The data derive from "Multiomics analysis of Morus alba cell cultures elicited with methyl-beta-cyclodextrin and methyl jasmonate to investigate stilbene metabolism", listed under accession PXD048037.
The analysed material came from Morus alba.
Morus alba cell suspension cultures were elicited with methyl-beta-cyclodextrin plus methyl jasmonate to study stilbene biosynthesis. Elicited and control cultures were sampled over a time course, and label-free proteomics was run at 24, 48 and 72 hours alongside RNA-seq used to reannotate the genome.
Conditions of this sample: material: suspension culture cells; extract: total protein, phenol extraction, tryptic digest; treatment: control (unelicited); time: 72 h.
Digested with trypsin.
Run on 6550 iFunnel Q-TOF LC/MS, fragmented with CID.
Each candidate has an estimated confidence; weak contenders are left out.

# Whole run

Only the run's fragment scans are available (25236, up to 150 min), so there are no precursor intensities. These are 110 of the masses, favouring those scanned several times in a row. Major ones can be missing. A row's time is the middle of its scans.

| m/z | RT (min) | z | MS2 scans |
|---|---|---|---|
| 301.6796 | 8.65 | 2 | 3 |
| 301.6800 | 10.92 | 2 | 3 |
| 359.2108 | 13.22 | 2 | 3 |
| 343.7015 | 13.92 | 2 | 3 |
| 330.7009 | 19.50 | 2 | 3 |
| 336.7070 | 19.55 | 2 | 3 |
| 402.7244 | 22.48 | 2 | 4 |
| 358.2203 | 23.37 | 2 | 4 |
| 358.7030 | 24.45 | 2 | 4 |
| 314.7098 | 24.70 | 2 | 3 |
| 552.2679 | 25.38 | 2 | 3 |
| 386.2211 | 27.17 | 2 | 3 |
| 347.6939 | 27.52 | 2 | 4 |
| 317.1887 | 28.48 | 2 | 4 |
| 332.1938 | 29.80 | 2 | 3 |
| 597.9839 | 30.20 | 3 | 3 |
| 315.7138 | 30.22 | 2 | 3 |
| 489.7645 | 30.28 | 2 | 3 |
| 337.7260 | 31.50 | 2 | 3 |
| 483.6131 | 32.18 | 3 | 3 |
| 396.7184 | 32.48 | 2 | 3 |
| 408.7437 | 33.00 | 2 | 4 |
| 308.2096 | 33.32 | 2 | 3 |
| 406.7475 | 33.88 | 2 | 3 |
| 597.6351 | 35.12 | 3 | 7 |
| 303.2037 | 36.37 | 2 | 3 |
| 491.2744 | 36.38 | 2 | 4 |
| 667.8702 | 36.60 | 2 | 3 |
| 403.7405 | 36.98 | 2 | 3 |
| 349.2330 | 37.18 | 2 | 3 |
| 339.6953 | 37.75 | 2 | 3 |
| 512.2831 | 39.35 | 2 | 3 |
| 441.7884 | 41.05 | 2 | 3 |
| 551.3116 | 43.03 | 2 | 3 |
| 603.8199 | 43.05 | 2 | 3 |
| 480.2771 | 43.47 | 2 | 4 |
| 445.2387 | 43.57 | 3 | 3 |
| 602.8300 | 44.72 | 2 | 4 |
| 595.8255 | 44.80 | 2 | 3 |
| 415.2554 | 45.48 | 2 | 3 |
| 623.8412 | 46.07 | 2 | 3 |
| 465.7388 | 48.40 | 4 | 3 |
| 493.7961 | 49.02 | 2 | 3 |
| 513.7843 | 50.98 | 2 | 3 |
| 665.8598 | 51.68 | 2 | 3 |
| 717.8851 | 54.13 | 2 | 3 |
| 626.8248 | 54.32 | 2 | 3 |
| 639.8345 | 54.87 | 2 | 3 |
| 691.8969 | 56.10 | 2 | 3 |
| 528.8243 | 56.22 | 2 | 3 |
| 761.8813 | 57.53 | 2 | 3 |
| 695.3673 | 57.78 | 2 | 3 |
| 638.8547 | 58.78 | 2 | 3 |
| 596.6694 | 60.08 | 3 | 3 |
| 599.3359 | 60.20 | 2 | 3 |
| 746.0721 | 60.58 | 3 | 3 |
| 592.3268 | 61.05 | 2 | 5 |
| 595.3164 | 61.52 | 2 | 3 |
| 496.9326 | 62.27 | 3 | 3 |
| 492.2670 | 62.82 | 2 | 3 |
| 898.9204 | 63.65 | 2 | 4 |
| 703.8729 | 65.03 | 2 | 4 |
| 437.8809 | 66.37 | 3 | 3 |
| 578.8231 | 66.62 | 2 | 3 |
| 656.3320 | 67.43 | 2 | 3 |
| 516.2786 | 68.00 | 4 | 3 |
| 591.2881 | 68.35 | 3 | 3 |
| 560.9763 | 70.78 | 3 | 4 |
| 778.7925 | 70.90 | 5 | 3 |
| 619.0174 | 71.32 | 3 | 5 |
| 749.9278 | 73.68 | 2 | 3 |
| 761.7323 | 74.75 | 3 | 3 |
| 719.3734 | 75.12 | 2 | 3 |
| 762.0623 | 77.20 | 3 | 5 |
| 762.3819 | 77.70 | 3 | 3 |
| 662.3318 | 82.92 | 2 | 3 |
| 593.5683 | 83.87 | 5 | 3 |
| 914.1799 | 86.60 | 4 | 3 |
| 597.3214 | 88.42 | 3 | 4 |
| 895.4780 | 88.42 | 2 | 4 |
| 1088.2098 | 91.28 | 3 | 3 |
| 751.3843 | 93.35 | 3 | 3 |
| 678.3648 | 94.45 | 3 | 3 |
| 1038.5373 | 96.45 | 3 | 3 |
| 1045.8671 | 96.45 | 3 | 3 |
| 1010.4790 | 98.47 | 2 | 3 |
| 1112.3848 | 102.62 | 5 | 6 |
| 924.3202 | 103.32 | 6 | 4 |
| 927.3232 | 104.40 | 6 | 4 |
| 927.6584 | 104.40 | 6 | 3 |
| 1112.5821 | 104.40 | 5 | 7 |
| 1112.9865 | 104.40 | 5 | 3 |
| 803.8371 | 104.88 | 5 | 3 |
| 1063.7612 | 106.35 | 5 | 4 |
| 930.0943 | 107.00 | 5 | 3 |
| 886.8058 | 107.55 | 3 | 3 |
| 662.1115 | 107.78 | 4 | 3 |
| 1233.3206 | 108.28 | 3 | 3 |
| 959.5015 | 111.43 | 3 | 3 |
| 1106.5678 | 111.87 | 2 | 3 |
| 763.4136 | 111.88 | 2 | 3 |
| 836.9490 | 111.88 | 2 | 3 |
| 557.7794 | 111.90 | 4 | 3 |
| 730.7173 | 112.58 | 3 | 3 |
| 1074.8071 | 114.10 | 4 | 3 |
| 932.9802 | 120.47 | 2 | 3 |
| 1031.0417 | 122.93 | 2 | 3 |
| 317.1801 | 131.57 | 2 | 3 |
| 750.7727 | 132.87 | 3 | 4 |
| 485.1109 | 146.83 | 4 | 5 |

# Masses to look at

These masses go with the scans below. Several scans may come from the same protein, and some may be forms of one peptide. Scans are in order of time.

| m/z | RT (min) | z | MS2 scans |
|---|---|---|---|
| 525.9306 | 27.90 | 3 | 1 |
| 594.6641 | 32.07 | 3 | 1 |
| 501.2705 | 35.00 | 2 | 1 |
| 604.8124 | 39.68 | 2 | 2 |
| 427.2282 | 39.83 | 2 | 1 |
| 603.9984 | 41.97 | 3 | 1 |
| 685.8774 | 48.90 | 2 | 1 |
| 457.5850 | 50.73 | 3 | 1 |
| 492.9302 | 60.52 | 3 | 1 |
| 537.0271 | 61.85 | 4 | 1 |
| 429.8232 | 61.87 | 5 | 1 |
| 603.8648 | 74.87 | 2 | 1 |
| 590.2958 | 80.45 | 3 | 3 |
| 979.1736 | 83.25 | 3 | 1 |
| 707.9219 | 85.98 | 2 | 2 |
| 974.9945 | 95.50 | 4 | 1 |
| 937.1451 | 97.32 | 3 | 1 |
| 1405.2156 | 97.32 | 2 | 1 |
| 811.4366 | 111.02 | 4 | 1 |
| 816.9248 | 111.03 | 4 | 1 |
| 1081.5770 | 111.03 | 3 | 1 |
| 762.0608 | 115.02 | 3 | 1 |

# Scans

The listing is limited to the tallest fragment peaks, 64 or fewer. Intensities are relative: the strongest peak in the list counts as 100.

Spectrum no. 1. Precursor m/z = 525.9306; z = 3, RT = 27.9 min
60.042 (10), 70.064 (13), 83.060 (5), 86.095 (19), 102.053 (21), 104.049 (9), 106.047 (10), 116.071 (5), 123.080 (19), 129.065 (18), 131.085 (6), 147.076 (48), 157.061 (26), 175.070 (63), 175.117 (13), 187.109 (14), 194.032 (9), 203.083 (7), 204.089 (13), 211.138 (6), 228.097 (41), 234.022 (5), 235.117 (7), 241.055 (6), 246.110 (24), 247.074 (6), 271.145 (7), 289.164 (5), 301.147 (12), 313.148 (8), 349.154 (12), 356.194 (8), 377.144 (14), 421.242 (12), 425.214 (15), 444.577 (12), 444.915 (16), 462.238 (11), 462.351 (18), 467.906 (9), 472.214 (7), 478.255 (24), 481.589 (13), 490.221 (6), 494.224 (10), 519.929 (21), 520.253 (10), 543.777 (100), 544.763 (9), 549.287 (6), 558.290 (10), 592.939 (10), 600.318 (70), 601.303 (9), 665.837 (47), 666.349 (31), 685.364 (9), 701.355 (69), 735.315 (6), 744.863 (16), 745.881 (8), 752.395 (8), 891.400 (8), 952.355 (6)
Peptide call: none found

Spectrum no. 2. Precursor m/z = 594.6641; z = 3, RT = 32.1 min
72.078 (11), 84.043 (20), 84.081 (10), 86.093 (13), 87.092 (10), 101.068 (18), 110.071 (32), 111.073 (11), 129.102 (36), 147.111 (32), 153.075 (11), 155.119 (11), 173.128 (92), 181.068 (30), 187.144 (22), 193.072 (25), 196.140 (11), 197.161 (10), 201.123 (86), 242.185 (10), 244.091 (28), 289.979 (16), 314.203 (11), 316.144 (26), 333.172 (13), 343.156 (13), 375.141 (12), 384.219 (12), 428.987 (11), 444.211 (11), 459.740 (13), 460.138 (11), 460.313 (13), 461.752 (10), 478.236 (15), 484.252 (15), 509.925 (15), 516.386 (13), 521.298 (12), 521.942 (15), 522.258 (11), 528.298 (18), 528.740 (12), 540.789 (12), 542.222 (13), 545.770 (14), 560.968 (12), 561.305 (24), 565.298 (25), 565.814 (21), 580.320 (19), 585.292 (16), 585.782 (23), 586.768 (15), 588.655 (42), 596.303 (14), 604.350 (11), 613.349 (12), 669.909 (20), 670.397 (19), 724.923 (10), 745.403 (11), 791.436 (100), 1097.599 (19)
Peptide call: TVDQLKPGTSGHTLTVK 90%
Protein: Single-stranded DNA binding protein Ssb-like OB fold domain-containing protein (L484_001332, W9RPM9, Morus notabilis)
Fragment ions: imm V at 72.078, imm K-NH3 at 84.081, imm H at 110.071, y1-H2O at 129.102, y1 at 147.111, a2 at 173.128, b2 at 201.123, b4 at 444.211, y4 at 460.313, b9-H2O 2+ at 461.752, y11-NH3 2+ at 540.789, parent-H2O 3+ at 588.655, y12-H2O 2+ at 604.350, y12 2+ at 613.349, y14-H2O 2+ at 724.923, y15 2+ at 791.436, y11 at 1097.599

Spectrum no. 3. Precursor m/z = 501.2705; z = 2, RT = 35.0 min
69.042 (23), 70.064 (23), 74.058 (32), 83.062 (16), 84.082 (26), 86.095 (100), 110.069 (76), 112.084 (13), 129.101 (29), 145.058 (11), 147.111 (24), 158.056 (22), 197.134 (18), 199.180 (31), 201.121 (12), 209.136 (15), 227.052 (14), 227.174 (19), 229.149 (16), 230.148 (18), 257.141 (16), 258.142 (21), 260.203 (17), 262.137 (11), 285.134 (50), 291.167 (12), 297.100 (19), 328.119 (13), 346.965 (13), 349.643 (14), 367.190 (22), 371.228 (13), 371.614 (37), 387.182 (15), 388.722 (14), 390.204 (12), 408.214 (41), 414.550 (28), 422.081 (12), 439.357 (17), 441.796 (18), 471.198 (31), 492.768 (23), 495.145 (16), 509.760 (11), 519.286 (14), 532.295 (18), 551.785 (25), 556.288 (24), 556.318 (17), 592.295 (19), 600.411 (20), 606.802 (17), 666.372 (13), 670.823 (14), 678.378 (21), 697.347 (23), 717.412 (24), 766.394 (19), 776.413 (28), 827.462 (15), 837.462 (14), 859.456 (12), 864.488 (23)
Peptide call: HFGEILSAK 90%
Protein: Dienelactone hydrolase domain-containing protein (L484_010041, W9RU07, Morus notabilis)
Fragment ions: imm K-NH3 at 84.082, imm L/I at 86.095, imm H at 110.069, y1-H2O at 129.101, y1 at 147.111, y2-NH3 at 201.121, a2 at 257.141, b2 at 285.134, b4 at 471.198, parent-NH3 2+ at 492.768, y7 at 717.412, b7-H2O at 766.394, y8 at 864.488

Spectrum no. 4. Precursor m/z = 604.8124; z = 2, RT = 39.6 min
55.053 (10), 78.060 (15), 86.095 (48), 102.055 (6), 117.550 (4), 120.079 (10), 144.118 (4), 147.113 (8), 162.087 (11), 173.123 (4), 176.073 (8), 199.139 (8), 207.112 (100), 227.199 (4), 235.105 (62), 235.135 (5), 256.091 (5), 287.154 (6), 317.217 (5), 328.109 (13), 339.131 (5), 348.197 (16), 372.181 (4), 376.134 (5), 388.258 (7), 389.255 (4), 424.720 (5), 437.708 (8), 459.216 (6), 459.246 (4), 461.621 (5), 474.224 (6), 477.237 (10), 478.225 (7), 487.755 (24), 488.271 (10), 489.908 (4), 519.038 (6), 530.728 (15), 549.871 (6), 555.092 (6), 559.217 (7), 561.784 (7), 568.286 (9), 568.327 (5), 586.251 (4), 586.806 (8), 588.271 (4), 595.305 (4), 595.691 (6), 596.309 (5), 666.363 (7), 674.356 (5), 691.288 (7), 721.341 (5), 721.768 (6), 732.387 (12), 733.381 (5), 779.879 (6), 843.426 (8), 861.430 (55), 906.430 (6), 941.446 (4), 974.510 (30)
Peptide call: SFIEESQAGIK 99%
Protein: RNA-binding protein Nova-1 (L484_007994, W9QT90, Morus notabilis)
Fragment ions: imm L/I at 86.095, imm E at 102.055, imm F at 120.079, y1 at 147.113, a2 at 207.112, b2 at 235.105, y3 at 317.217, b3 at 348.197, y4 at 388.258, b4-H2O at 459.216, b4 at 477.237, y9 2+ at 487.755, b5-H2O at 588.271, parent-NH3 2+ at 596.309, y7 at 732.387, y8-H2O at 843.426, y8 at 861.430, y9 at 974.510

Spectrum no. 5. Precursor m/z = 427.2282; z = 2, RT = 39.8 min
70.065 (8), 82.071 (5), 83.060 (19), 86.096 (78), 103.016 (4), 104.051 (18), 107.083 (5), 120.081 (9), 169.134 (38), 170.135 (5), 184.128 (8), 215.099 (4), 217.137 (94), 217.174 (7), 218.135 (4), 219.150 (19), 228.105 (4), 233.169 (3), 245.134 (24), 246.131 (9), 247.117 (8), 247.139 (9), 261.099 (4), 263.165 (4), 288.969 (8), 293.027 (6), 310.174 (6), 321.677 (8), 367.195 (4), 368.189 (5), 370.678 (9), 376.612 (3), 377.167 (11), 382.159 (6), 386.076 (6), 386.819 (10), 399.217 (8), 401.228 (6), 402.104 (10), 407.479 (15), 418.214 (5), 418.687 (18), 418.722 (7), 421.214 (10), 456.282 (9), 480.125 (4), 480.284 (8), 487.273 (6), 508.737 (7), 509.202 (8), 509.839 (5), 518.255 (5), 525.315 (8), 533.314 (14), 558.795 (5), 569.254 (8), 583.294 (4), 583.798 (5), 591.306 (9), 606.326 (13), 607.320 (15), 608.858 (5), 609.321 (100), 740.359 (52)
Peptide call: LMELGYK 95%
Protein: Serine hydroxymethyltransferase (L484_004124, W9SNS7, Morus notabilis)
Fragment ions: imm L/I at 86.096, imm M at 104.051, a2 at 217.137, b2 at 245.134, y2 at 310.174, y3 at 367.195, y4 at 480.284, y5-H2O at 591.306, y5 at 609.321, y6 at 740.359

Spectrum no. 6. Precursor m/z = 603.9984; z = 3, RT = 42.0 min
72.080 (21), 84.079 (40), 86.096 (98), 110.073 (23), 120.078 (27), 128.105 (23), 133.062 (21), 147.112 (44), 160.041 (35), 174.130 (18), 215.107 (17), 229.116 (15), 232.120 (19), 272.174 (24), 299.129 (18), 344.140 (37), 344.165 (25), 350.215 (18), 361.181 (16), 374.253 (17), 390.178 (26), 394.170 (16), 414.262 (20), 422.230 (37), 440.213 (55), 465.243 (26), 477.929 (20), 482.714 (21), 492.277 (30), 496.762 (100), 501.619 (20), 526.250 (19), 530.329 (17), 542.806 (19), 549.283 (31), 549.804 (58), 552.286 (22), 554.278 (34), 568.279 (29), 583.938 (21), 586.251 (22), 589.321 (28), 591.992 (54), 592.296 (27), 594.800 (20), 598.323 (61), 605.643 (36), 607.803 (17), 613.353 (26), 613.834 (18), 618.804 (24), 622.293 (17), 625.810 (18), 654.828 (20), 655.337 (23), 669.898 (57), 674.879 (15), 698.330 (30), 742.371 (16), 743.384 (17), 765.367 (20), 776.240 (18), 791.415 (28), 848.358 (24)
Peptide call: no reliable match

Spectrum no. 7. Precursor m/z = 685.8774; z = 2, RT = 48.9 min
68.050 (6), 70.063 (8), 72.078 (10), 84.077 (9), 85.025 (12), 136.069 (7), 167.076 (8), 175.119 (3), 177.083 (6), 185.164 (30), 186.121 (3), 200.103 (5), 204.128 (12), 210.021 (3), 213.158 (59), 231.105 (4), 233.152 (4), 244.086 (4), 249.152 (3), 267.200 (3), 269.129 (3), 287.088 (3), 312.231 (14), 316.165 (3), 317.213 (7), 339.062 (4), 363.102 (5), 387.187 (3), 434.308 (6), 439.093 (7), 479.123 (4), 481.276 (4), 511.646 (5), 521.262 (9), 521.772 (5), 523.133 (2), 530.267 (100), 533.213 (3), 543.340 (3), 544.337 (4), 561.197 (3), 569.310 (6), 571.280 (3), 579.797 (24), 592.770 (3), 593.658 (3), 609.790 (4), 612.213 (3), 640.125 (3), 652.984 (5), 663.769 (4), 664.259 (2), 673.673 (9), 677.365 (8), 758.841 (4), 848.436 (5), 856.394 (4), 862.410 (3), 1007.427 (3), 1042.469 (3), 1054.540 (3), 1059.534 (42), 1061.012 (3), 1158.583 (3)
Peptide call: LVVPNGSC(cam)GGIIGK 90%
Protein: RNA-binding protein Nova-1 (L484_007994, W9QT90, Morus notabilis)
Fragment ions: imm P at 70.063, imm V at 72.078, a2 at 185.164, y2-H2O at 186.121, b2 at 213.158, b3 at 312.231, y3 at 317.213, y11-H2O 2+ at 521.262, y11 2+ at 530.267, y6 at 544.337, y12-NH3 2+ at 571.280, y12 2+ at 579.797, parent-NH3 2+ at 677.365, y9 at 848.436, b11 at 1054.540, y11 at 1059.534, y12 at 1158.583

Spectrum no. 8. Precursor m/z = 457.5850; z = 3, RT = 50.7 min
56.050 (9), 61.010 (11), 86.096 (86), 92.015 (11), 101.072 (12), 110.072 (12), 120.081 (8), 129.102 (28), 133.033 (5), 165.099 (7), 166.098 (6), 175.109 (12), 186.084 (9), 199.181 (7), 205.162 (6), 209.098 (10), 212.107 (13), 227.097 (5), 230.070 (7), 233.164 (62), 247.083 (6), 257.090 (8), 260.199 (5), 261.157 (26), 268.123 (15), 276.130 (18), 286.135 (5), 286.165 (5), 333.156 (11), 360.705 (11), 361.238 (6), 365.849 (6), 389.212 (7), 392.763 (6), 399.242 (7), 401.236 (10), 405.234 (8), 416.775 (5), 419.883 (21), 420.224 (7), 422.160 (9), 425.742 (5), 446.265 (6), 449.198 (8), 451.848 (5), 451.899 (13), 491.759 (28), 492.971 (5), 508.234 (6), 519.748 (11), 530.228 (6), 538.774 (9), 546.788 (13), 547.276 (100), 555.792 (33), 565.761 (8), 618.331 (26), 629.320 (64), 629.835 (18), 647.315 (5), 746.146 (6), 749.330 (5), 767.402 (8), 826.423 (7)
Peptide call: IFQGVAHGWTVR 90%
Protein: Dienelactone hydrolase domain-containing protein (L484_010041, W9RU07, Morus notabilis)
Fragment ions: imm L/I at 86.096, imm H at 110.072, imm F at 120.081, int. QG at 186.084, a2 at 233.164, b2 at 261.157, int. FQ at 276.130, b3 at 389.212, y11 3+ at 419.883, parent-NH3 3+ at 451.899, y9 2+ at 491.759, y10-H2O 2+ at 546.788, y10-NH3 2+ at 547.276, y10 2+ at 555.792, y5 at 618.331, y11 2+ at 629.320, y7 at 826.423

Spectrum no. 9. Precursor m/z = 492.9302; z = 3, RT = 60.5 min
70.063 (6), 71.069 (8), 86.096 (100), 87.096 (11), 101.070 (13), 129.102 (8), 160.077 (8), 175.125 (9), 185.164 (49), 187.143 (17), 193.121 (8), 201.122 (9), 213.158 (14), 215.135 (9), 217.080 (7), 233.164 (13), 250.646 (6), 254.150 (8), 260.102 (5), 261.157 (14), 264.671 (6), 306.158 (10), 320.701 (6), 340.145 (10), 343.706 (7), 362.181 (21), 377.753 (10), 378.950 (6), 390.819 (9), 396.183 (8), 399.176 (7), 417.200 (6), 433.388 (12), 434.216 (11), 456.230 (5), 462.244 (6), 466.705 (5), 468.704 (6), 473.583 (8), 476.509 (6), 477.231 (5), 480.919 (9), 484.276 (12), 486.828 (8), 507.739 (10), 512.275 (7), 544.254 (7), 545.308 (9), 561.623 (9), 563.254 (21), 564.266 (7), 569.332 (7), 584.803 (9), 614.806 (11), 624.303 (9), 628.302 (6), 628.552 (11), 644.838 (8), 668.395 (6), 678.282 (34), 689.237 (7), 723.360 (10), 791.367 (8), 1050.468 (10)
Peptide call: LVTLTGTLDEQMR 99%
Protein: RNA-binding protein Nova-1 (L484_007994, W9QT90, Morus notabilis)
Fragment ions: imm L/I at 86.096, imm Q at 101.070, a2 at 185.164, b2 at 213.158, y2 at 306.158, y6 2+ at 396.183, y3 at 434.216, y8-NH3 2+ at 466.705, y4 at 563.254, y11-NH3 2+ at 624.303, b7-H2O at 668.395, y5 at 678.282, y6 at 791.367, y9 at 1050.468

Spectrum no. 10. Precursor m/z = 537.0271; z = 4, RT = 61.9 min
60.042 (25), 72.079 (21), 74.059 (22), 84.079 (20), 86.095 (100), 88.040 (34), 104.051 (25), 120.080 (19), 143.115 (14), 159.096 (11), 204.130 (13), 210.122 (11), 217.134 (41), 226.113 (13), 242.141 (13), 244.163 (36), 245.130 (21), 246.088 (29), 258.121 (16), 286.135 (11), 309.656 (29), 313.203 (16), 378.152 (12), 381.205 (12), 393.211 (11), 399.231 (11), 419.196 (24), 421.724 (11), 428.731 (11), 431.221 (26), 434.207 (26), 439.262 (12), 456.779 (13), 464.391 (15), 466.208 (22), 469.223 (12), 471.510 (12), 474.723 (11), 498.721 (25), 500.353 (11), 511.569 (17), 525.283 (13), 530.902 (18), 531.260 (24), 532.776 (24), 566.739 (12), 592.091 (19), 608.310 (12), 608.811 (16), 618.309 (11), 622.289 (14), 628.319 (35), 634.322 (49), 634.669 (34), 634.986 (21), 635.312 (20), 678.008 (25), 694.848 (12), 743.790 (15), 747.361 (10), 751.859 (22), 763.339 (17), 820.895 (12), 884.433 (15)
Peptide call: IMGLDLPHGGHLSHGFMTPK 85%
Protein: Serine hydroxymethyltransferase (L484_004124, W9SNS7, Morus notabilis)
Fragment ions: y1 2+ at 74.059, imm K-NH3 at 84.079, imm L/I at 86.095, imm D at 88.040, imm M at 104.051, imm F at 120.080, a2 at 217.134, y2 at 244.163, b2 at 245.130, int. GLD at 286.135, y13 3+ at 469.223, parent-NH3 4+ at 532.776, y18 3+ at 634.322, y19 3+ at 678.008, y14 2+ at 751.859

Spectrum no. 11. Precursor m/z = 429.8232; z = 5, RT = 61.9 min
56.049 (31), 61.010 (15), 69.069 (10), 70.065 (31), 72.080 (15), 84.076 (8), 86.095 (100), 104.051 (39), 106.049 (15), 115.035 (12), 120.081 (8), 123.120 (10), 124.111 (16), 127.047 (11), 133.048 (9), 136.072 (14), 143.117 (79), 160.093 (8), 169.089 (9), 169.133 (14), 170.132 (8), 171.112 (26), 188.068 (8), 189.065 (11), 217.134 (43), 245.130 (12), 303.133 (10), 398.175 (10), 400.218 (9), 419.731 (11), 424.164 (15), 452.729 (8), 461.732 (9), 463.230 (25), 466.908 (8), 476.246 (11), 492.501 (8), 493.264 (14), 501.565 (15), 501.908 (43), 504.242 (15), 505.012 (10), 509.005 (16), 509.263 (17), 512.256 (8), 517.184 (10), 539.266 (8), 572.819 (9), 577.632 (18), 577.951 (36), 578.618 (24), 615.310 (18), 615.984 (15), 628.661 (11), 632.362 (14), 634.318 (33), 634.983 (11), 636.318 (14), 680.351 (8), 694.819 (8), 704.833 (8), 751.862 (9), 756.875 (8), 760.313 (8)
Same neutral mass as scan 10, in a different charge state and at about the same time. Shared peaks include that scan's b2, y14 2+ and y18 3+.
Peptide call: IMGLDLPHGGHLSHGFMTPK 90%
Protein: Serine hydroxymethyltransferase (L484_004124, W9SNS7, Morus notabilis)
Fragment ions: imm P at 70.065, imm L/I at 86.095, imm M at 104.051, imm F at 120.081, a2 at 217.134, b2 at 245.130, y8 2+ at 452.729, int. DLPH at 463.230, y4 at 476.246, y9 2+ at 509.263, b5-H2O at 512.256, y15 3+ at 539.266, y17 3+ at 615.310, y18 3+ at 634.318, y6 at 680.351, y13-NH3 2+ at 694.819, y14 2+ at 751.862

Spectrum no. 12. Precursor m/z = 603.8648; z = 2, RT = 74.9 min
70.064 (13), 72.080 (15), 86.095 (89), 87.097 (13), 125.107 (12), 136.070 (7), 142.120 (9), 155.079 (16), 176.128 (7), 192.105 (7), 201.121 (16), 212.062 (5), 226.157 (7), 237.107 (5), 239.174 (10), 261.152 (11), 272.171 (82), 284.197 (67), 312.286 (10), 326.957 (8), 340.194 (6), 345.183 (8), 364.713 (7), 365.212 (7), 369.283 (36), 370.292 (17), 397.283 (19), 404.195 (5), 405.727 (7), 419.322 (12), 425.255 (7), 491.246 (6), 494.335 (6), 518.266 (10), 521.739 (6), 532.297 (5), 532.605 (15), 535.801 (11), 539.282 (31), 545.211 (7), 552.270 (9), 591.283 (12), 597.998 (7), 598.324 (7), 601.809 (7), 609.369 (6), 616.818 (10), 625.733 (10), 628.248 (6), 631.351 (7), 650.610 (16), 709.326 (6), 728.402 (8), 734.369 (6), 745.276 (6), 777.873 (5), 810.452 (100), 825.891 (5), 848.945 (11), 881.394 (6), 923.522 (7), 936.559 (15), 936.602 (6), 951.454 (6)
Peptide call: LGLIPINVDPR 90%
Protein: DNA-directed RNA polymerases I and III subunit RPAC1 (L484_023715, W9QYH6, Morus notabilis)
Fragment ions: imm P at 70.064, imm V at 72.080, imm L/I at 86.095, y2 at 272.171, b3 at 284.197, a4 at 369.283, b4 at 397.283, y7 2+ at 405.727, b5 at 494.335, int. PINVD at 539.282, y7 at 810.452, y8 at 923.522

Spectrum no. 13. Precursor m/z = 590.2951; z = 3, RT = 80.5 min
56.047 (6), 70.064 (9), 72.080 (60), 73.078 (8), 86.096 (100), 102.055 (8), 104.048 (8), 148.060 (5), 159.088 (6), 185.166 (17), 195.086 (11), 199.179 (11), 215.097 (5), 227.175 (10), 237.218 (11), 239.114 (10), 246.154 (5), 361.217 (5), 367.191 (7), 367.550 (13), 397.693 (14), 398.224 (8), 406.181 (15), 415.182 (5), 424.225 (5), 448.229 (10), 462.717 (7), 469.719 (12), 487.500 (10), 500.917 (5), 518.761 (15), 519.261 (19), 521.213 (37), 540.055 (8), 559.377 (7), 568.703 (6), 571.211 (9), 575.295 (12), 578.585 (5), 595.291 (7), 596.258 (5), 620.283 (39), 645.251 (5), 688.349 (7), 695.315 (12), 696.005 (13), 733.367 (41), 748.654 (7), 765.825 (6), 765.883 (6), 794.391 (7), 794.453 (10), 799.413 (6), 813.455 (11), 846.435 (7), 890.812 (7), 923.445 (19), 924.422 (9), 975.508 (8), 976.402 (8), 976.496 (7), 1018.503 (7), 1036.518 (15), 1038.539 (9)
Peptide call: THVPEMVELLVDC(cam)AR 99%
Protein: Complex III subunit II (a-MPP, Q948V5, Morus alba)
Fragment ions: imm P at 70.064, imm V at 72.080, imm L/I at 86.096, imm E at 102.055, y3-NH3 2+ at 195.086, int. LL-CO at 199.179, int. LL at 227.175, b2 at 239.114, y2 at 246.154, y6 2+ at 367.191, b7 2+ at 397.693, y3 at 406.181, b9 2+ at 518.761, b9 2+ isotope at 519.261, y4 at 521.213, b10 2+ at 575.295, y5 at 620.283, b6 at 695.315, y6 at 733.367, y13 2+ at 765.883, b7 at 794.391, y7 at 846.435, b8 at 923.445, y8 at 975.508, b9-H2O at 1018.503, b9 at 1036.518

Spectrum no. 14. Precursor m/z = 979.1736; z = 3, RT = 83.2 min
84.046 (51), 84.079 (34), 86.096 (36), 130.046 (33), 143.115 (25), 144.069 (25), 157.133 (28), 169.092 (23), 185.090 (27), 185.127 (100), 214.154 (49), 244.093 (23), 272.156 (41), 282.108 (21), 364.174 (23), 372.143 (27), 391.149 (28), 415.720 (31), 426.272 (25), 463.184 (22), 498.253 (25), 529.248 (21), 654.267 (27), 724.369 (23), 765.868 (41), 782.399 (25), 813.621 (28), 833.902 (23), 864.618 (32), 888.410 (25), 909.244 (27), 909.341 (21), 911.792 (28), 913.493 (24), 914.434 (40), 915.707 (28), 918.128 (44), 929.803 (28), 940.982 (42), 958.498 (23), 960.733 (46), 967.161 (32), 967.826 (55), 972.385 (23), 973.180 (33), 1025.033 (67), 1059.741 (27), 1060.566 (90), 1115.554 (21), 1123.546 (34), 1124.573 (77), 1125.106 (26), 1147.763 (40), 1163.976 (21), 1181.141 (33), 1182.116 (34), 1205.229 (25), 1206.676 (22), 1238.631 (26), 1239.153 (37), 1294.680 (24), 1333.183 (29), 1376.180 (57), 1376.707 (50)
Peptide call: LASSTDIQAAVVLHPGWLTDEEINEVK 90%
Protein: Dienelactone hydrolase domain-containing protein (L484_010041, W9RU07, Morus notabilis)
Fragment ions: imm K-NH3 at 84.079, imm L/I at 86.096, a2 at 157.133, b2 at 185.127, b3 at 272.156, y14 2+ at 833.902, b10 at 958.498, parent-H2O 3+ at 973.180, y18 2+ at 1025.033, y19 2+ at 1060.566, y20-H2O 2+ at 1115.554, y20 2+ at 1124.573, y21 2+ at 1181.141, y22 2+ at 1238.631, y25 2+ at 1376.180

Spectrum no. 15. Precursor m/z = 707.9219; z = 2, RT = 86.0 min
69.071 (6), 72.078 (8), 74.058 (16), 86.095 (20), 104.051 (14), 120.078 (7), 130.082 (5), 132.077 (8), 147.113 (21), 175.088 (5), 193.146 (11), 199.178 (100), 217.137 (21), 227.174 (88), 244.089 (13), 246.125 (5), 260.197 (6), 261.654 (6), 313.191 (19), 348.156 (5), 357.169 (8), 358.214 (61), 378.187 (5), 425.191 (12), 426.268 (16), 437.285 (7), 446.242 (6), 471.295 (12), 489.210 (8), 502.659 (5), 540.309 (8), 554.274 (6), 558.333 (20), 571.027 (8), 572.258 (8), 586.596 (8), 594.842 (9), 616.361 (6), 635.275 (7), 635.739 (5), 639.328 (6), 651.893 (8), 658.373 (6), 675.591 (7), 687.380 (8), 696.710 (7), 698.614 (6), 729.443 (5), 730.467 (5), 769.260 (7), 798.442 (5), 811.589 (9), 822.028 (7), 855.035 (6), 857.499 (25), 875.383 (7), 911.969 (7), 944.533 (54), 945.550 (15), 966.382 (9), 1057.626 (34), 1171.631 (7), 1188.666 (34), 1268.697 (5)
Peptide call: IIMISGAINEIIK 99%
Protein: RNA-binding protein Nova-1 (L484_007994, W9QT90, Morus notabilis)
Fragment ions: imm L/I at 86.095, imm M at 104.051, y1 at 147.113, a2 at 199.178, b2 at 227.174, int. NE at 244.089, y2 at 260.197, b3 at 358.214, b4 at 471.295, b5-H2O at 540.309, b5 at 558.333, y11 2+ at 594.842, y5 at 616.361, y6 at 729.443, y8 at 857.499, y9 at 944.533, y10 at 1057.626, y11-NH3 at 1171.631, y11 at 1188.666, b12 at 1268.697

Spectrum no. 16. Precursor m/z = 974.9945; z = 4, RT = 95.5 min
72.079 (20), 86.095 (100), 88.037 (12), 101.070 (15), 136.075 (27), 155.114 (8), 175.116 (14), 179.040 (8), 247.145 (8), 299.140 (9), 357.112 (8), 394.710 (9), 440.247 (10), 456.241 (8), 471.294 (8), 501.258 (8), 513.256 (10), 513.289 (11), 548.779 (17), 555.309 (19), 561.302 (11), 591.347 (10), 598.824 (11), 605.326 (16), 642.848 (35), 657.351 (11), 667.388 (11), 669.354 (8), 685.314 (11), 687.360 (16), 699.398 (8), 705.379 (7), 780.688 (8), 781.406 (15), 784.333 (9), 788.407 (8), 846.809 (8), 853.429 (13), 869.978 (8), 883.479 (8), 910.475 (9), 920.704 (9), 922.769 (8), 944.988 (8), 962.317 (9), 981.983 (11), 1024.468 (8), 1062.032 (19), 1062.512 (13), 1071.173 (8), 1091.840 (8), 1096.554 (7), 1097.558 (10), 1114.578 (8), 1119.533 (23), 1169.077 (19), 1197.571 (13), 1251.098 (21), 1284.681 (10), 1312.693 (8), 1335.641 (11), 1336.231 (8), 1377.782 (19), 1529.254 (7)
Peptide call: IASQTSVTPAASIGLYVDC(cam)GSIYETPVSFGASHLLER 90%
Protein: Complex III subunit II (a-MPP, Q948V5, Morus alba)
Fragment ions: imm V at 72.079, imm L/I at 86.095, imm Q at 101.070, imm Y at 136.075, y1 at 175.116, int. PAASI at 440.247, b5 at 501.258, y5 at 667.388, b7-H2O at 669.354, b7 at 687.360, b8 at 788.407, y15 2+ at 853.429, y17-NH3 2+ at 944.988, y18 2+ at 981.983, y19 2+ at 1062.032, b12-H2O at 1096.554, b12-NH3 at 1097.558, b12 at 1114.578, y20 2+ at 1119.533, y21 2+ at 1169.077, b14 at 1284.681, y12 at 1312.693, y24 2+ at 1335.641

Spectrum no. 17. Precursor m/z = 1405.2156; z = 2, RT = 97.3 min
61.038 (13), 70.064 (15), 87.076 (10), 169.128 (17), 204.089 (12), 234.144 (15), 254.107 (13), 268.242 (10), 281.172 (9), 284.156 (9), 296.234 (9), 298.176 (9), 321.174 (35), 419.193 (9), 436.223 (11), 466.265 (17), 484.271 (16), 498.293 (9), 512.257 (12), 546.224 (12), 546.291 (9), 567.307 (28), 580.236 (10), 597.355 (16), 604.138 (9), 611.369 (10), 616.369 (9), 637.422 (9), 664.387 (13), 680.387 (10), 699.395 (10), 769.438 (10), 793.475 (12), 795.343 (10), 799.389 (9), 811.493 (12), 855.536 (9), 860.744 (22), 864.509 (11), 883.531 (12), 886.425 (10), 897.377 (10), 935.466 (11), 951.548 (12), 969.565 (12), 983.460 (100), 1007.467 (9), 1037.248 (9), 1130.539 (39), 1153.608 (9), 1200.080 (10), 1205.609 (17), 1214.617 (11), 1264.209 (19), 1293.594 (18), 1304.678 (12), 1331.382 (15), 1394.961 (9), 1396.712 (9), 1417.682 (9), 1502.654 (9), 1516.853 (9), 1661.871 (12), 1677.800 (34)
Peptide call: LLSSPVTLASYGDVLYFPSYDTVSSK 99%
Protein: Complex III subunit II (a-MPP, Q948V5, Morus alba)
Fragment ions: imm P at 70.064, y2 at 234.144, int. PVT at 298.176, y3 at 321.174, b5 at 498.293, b6 at 597.355, b7-H2O at 680.387, b8-H2O at 793.475, y7 at 799.389, b8 at 811.493, b9-H2O at 864.509, y8 at 886.425, b10-H2O at 951.548, b10 at 969.565, y9 at 983.460, y10 at 1130.539, y11 at 1293.594, b13 at 1304.678, parent-NH3 2+ at 1396.712, b15 at 1516.853, b16-H2O at 1661.871, y15 at 1677.800

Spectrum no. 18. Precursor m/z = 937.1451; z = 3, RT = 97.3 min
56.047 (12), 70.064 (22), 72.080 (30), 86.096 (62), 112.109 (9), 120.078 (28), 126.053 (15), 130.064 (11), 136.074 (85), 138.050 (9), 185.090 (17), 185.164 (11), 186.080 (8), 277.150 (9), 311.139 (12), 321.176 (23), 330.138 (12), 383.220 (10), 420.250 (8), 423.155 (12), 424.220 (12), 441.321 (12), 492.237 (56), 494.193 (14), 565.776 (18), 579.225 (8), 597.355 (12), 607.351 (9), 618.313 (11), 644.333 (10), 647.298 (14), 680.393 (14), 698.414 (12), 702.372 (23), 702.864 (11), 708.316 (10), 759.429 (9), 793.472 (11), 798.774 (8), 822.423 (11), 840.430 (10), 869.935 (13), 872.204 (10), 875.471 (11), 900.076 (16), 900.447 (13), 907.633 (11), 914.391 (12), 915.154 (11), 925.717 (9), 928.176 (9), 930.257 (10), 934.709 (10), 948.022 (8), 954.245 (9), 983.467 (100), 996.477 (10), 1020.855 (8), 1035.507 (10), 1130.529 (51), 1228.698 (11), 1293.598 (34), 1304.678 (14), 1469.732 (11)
The same neutral mass as scan 17, at another charge and at about the same time. Recurring here: scan 17's b6, b13, y3, y9, y10 and y11.
Peptide call: LLSSPVTLASYGDVLYFPSYDTVSSK 90%
Protein: Complex III subunit II (a-MPP, Q948V5, Morus alba)
Fragment ions: imm P at 70.064, imm V at 72.080, imm L/I at 86.096, imm F at 120.078, imm Y at 136.074, int. SP at 185.090, int. YF at 311.139, y3 at 321.176, y4 at 420.250, int. LYF at 424.220, y9 2+ at 492.237, y10 2+ at 565.776, b6 at 597.355, y6-H2O at 618.313, y11 2+ at 647.298, b7-H2O at 680.393, b7 at 698.414, b8-H2O at 793.472, y9 at 983.467, y10 at 1130.529, y11 at 1293.598, b13 at 1304.678

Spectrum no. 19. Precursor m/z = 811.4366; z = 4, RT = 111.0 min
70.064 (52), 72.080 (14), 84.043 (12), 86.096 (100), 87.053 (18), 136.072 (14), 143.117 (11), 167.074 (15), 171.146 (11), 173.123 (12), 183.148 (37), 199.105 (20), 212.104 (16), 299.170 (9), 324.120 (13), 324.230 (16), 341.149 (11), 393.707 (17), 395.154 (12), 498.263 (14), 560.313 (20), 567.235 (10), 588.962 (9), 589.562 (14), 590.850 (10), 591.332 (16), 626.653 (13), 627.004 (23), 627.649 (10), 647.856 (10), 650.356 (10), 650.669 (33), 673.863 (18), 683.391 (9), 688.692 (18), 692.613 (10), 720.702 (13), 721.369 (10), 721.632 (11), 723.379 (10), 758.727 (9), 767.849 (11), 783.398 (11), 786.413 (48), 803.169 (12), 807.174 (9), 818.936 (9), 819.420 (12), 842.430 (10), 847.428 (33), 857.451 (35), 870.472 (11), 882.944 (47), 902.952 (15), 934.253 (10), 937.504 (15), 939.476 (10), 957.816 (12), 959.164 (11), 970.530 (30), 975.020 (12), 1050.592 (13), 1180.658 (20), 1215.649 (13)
Peptide call: NPEALVLEAIHSAGYAGALANPLLAPESAINR 90%
Protein: Complex III subunit II (a-MPP, Q948V5, Morus alba)
Fragment ions: imm P at 70.064, imm V at 72.080, imm L/I at 86.096, b2 at 212.104, int. LAN at 299.170, b3-NH3 at 324.120, int. PLL at 324.230, b3 at 341.149, y7 2+ at 393.707, b4-NH3 at 395.154, y5 at 560.313, y12 2+ at 647.856, y13 2+ at 683.391, b15 2+ at 783.398, y7 at 786.413, parent-NH3 4+ at 807.174, b16 2+ at 818.936, b17 2+ at 847.428, y8 at 857.451, b18 2+ at 882.944, b9 at 937.504, b19 2+ at 939.476, y9 at 970.530, b20 2+ at 975.020, b10 at 1050.592, y11 at 1180.658

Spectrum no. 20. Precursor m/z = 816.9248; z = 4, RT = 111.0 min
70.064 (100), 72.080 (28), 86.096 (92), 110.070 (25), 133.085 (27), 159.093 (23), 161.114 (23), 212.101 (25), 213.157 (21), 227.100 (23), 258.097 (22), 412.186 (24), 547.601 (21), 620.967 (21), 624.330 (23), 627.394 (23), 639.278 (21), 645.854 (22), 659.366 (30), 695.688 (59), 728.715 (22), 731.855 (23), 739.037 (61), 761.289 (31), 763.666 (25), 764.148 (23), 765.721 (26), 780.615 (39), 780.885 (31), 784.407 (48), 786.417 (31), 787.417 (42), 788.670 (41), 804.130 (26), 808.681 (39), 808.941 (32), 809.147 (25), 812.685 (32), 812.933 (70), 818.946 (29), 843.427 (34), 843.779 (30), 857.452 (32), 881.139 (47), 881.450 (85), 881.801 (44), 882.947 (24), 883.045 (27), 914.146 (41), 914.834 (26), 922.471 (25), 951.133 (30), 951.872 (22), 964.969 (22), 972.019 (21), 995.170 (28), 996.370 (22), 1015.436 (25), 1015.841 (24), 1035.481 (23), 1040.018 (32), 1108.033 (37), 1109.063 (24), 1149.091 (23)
Peptide call: no reliable match

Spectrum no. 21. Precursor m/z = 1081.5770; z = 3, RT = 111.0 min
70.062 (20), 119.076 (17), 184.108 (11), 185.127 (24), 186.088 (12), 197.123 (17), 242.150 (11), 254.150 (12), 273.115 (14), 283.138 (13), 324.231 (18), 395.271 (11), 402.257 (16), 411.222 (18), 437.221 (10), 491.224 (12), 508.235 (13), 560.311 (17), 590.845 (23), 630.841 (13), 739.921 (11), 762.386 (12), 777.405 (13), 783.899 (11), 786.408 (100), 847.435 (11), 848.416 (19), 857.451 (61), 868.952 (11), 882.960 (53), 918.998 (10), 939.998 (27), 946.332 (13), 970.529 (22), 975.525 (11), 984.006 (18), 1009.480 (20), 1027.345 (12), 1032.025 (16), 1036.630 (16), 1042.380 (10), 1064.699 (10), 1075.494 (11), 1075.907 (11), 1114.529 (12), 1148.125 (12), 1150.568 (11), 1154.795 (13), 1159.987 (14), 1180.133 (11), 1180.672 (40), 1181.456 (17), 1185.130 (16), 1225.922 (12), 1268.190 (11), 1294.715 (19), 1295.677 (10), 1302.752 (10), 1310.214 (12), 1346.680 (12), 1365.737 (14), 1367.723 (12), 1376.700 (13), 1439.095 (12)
Same neutral mass as scan 19, at another charge and at about the same time. Shared peaks include that scan's b17 2+, b18 2+, y5, y7, y8, y9 and y11.
Peptide call: NPEALVLEAIHSAGYAGALANPLLAPESAINR 90%
Protein: Complex III subunit II (a-MPP, Q948V5, Morus alba)
Fragment ions: a2 at 184.108, int. AL at 185.127, int. AN at 186.088, int. GAL at 242.150, int. PLL at 324.231, int. PEAL at 411.222, b5-NH3 at 508.235, y5 at 560.311, y11 2+ at 590.845, y14 2+ at 739.921, y7 at 786.408, b17 2+ at 847.435, y8 at 857.451, b18 2+ at 882.960, y9 at 970.529, b21 2+ at 1032.025, parent-NH3 3+ at 1075.907, y24-H2O 2+ at 1180.133, y11 at 1180.672, b24-NH3 2+ at 1185.130, y12 at 1294.715, y26 2+ at 1310.214, y13 at 1365.737, b28-H2O 2+ at 1376.700

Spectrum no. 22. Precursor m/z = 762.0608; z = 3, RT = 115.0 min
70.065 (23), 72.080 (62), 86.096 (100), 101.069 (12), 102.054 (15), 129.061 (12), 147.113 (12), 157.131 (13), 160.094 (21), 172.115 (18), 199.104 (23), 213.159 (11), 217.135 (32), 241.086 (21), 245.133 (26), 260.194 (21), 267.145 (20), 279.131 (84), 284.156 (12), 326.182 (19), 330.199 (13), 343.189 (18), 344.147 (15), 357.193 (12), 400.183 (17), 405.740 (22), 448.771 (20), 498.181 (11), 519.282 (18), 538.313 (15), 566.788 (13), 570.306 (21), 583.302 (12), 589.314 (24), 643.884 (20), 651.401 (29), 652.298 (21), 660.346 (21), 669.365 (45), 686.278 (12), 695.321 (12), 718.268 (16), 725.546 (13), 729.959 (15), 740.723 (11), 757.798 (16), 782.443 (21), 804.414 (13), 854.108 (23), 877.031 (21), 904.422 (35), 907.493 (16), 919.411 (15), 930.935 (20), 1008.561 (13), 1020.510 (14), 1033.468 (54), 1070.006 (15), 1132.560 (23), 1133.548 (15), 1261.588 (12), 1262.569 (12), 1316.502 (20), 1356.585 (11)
Peptide call: MLPEVVLLQEVEDEAAEELK 99%
Protein: DNA-directed RNA polymerases I and III subunit RPAC1 (L484_023715, W9QYH6, Morus notabilis)
Fragment ions: imm P at 70.065, imm V at 72.080, imm L/I at 86.096, imm Q at 101.069, imm E at 102.054, y1 at 147.113, int. VL at 213.159, a2 at 217.135, b2 at 245.133, y2 at 260.194, int. VED at 344.147, b5 at 570.306, y5 at 589.314, y6 at 660.346, b6 at 669.365, y12 2+ at 695.321, b7 at 782.443, y8 at 904.422, y16 2+ at 907.493, y18 2+ at 1020.510, y9 at 1033.468, y11 at 1261.588

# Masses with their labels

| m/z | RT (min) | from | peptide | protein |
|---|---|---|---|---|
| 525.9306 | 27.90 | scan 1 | no label | - |
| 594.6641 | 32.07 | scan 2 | TVDQLKPGTSGHTLTVK | Single-stranded DNA binding protein Ssb-like OB fold domain-containing protein (W9RPM9) |
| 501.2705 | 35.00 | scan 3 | HFGEILSAK | Dienelactone hydrolase domain-containing protein (W9RU07) |
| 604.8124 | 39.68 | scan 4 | SFIEESQAGIK | RNA-binding protein Nova-1 (W9QT90) |
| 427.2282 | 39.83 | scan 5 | LMELGYK | Serine hydroxymethyltransferase (W9SNS7) |
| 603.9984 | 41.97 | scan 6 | no label | - |
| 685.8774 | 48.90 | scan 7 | LVVPNGSC(cam)GGIIGK | RNA-binding protein Nova-1 (W9QT90) |
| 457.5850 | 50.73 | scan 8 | IFQGVAHGWTVR | Dienelactone hydrolase domain-containing protein (W9RU07) |
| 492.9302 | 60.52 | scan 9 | LVTLTGTLDEQMR | RNA-binding protein Nova-1 (W9QT90) |
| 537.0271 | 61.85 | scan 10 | IMGLDLPHGGHLSHGFMTPK | Serine hydroxymethyltransferase (W9SNS7) |
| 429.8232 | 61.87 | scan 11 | IMGLDLPHGGHLSHGFMTPK | Serine hydroxymethyltransferase (W9SNS7) |
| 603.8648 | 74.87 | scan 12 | LGLIPINVDPR | DNA-directed RNA polymerases I and III subunit RPAC1 (W9QYH6) |
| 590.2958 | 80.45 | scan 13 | THVPEMVELLVDC(cam)AR | a-MPP |
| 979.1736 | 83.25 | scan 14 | LASSTDIQAAVVLHPGWLTDEEINEVK | Dienelactone hydrolase domain-containing protein (W9RU07) |
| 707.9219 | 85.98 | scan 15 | IIMISGAINEIIK | RNA-binding protein Nova-1 (W9QT90) |
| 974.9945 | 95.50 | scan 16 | IASQTSVTPAASIGLYVDC(cam)GSIYETPVSFGASHLLER | a-MPP |
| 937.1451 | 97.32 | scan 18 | LLSSPVTLASYGDVLYFPSYDTVSSK | a-MPP |
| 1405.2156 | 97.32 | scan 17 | LLSSPVTLASYGDVLYFPSYDTVSSK | a-MPP |
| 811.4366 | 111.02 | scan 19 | NPEALVLEAIHSAGYAGALANPLLAPESAINR | a-MPP |
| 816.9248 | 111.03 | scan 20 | no label | - |
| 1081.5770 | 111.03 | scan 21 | NPEALVLEAIHSAGYAGALANPLLAPESAINR | a-MPP |
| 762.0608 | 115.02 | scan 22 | MLPEVVLLQEVEDEAAEELK | DNA-directed RNA polymerases I and III subunit RPAC1 (W9QYH6) |

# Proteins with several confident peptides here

- Scans 3, 8 and 14: 3 peptides of Dienelactone hydrolase domain-containing protein (L484_010041, W9RU07, Morus notabilis). These scans cover residues 138-164, 185-193 and 202-213 of its 241 residues.
- Scans 4, 7, 9 and 15: 4 peptides of RNA-binding protein Nova-1 (L484_007994, W9QT90, Morus notabilis). These scans cover residues 99-111, 140-153, 160-170 and 185-197 of its 349 residues.
- Scans 5, 10 and 11: 2 peptides of Serine hydroxymethyltransferase (L484_004124, W9SNS7, Morus notabilis). These scans cover residues 183-202 and 378-384 of its 517 residues.
- Scans 12 and 22: 2 peptides of DNA-directed RNA polymerases I and III subunit RPAC1 (L484_023715, W9QYH6, Morus notabilis). These scans cover residues 166-176 and 303-322 of its 411 residues.
- Scans 13, 16, 17, 18, 19 and 21: 4 peptides of Complex III subunit II (a-MPP, Q948V5, Morus alba). These scans cover residues 85-121, 164-178, 204-235 and 477-502 of its 506 residues.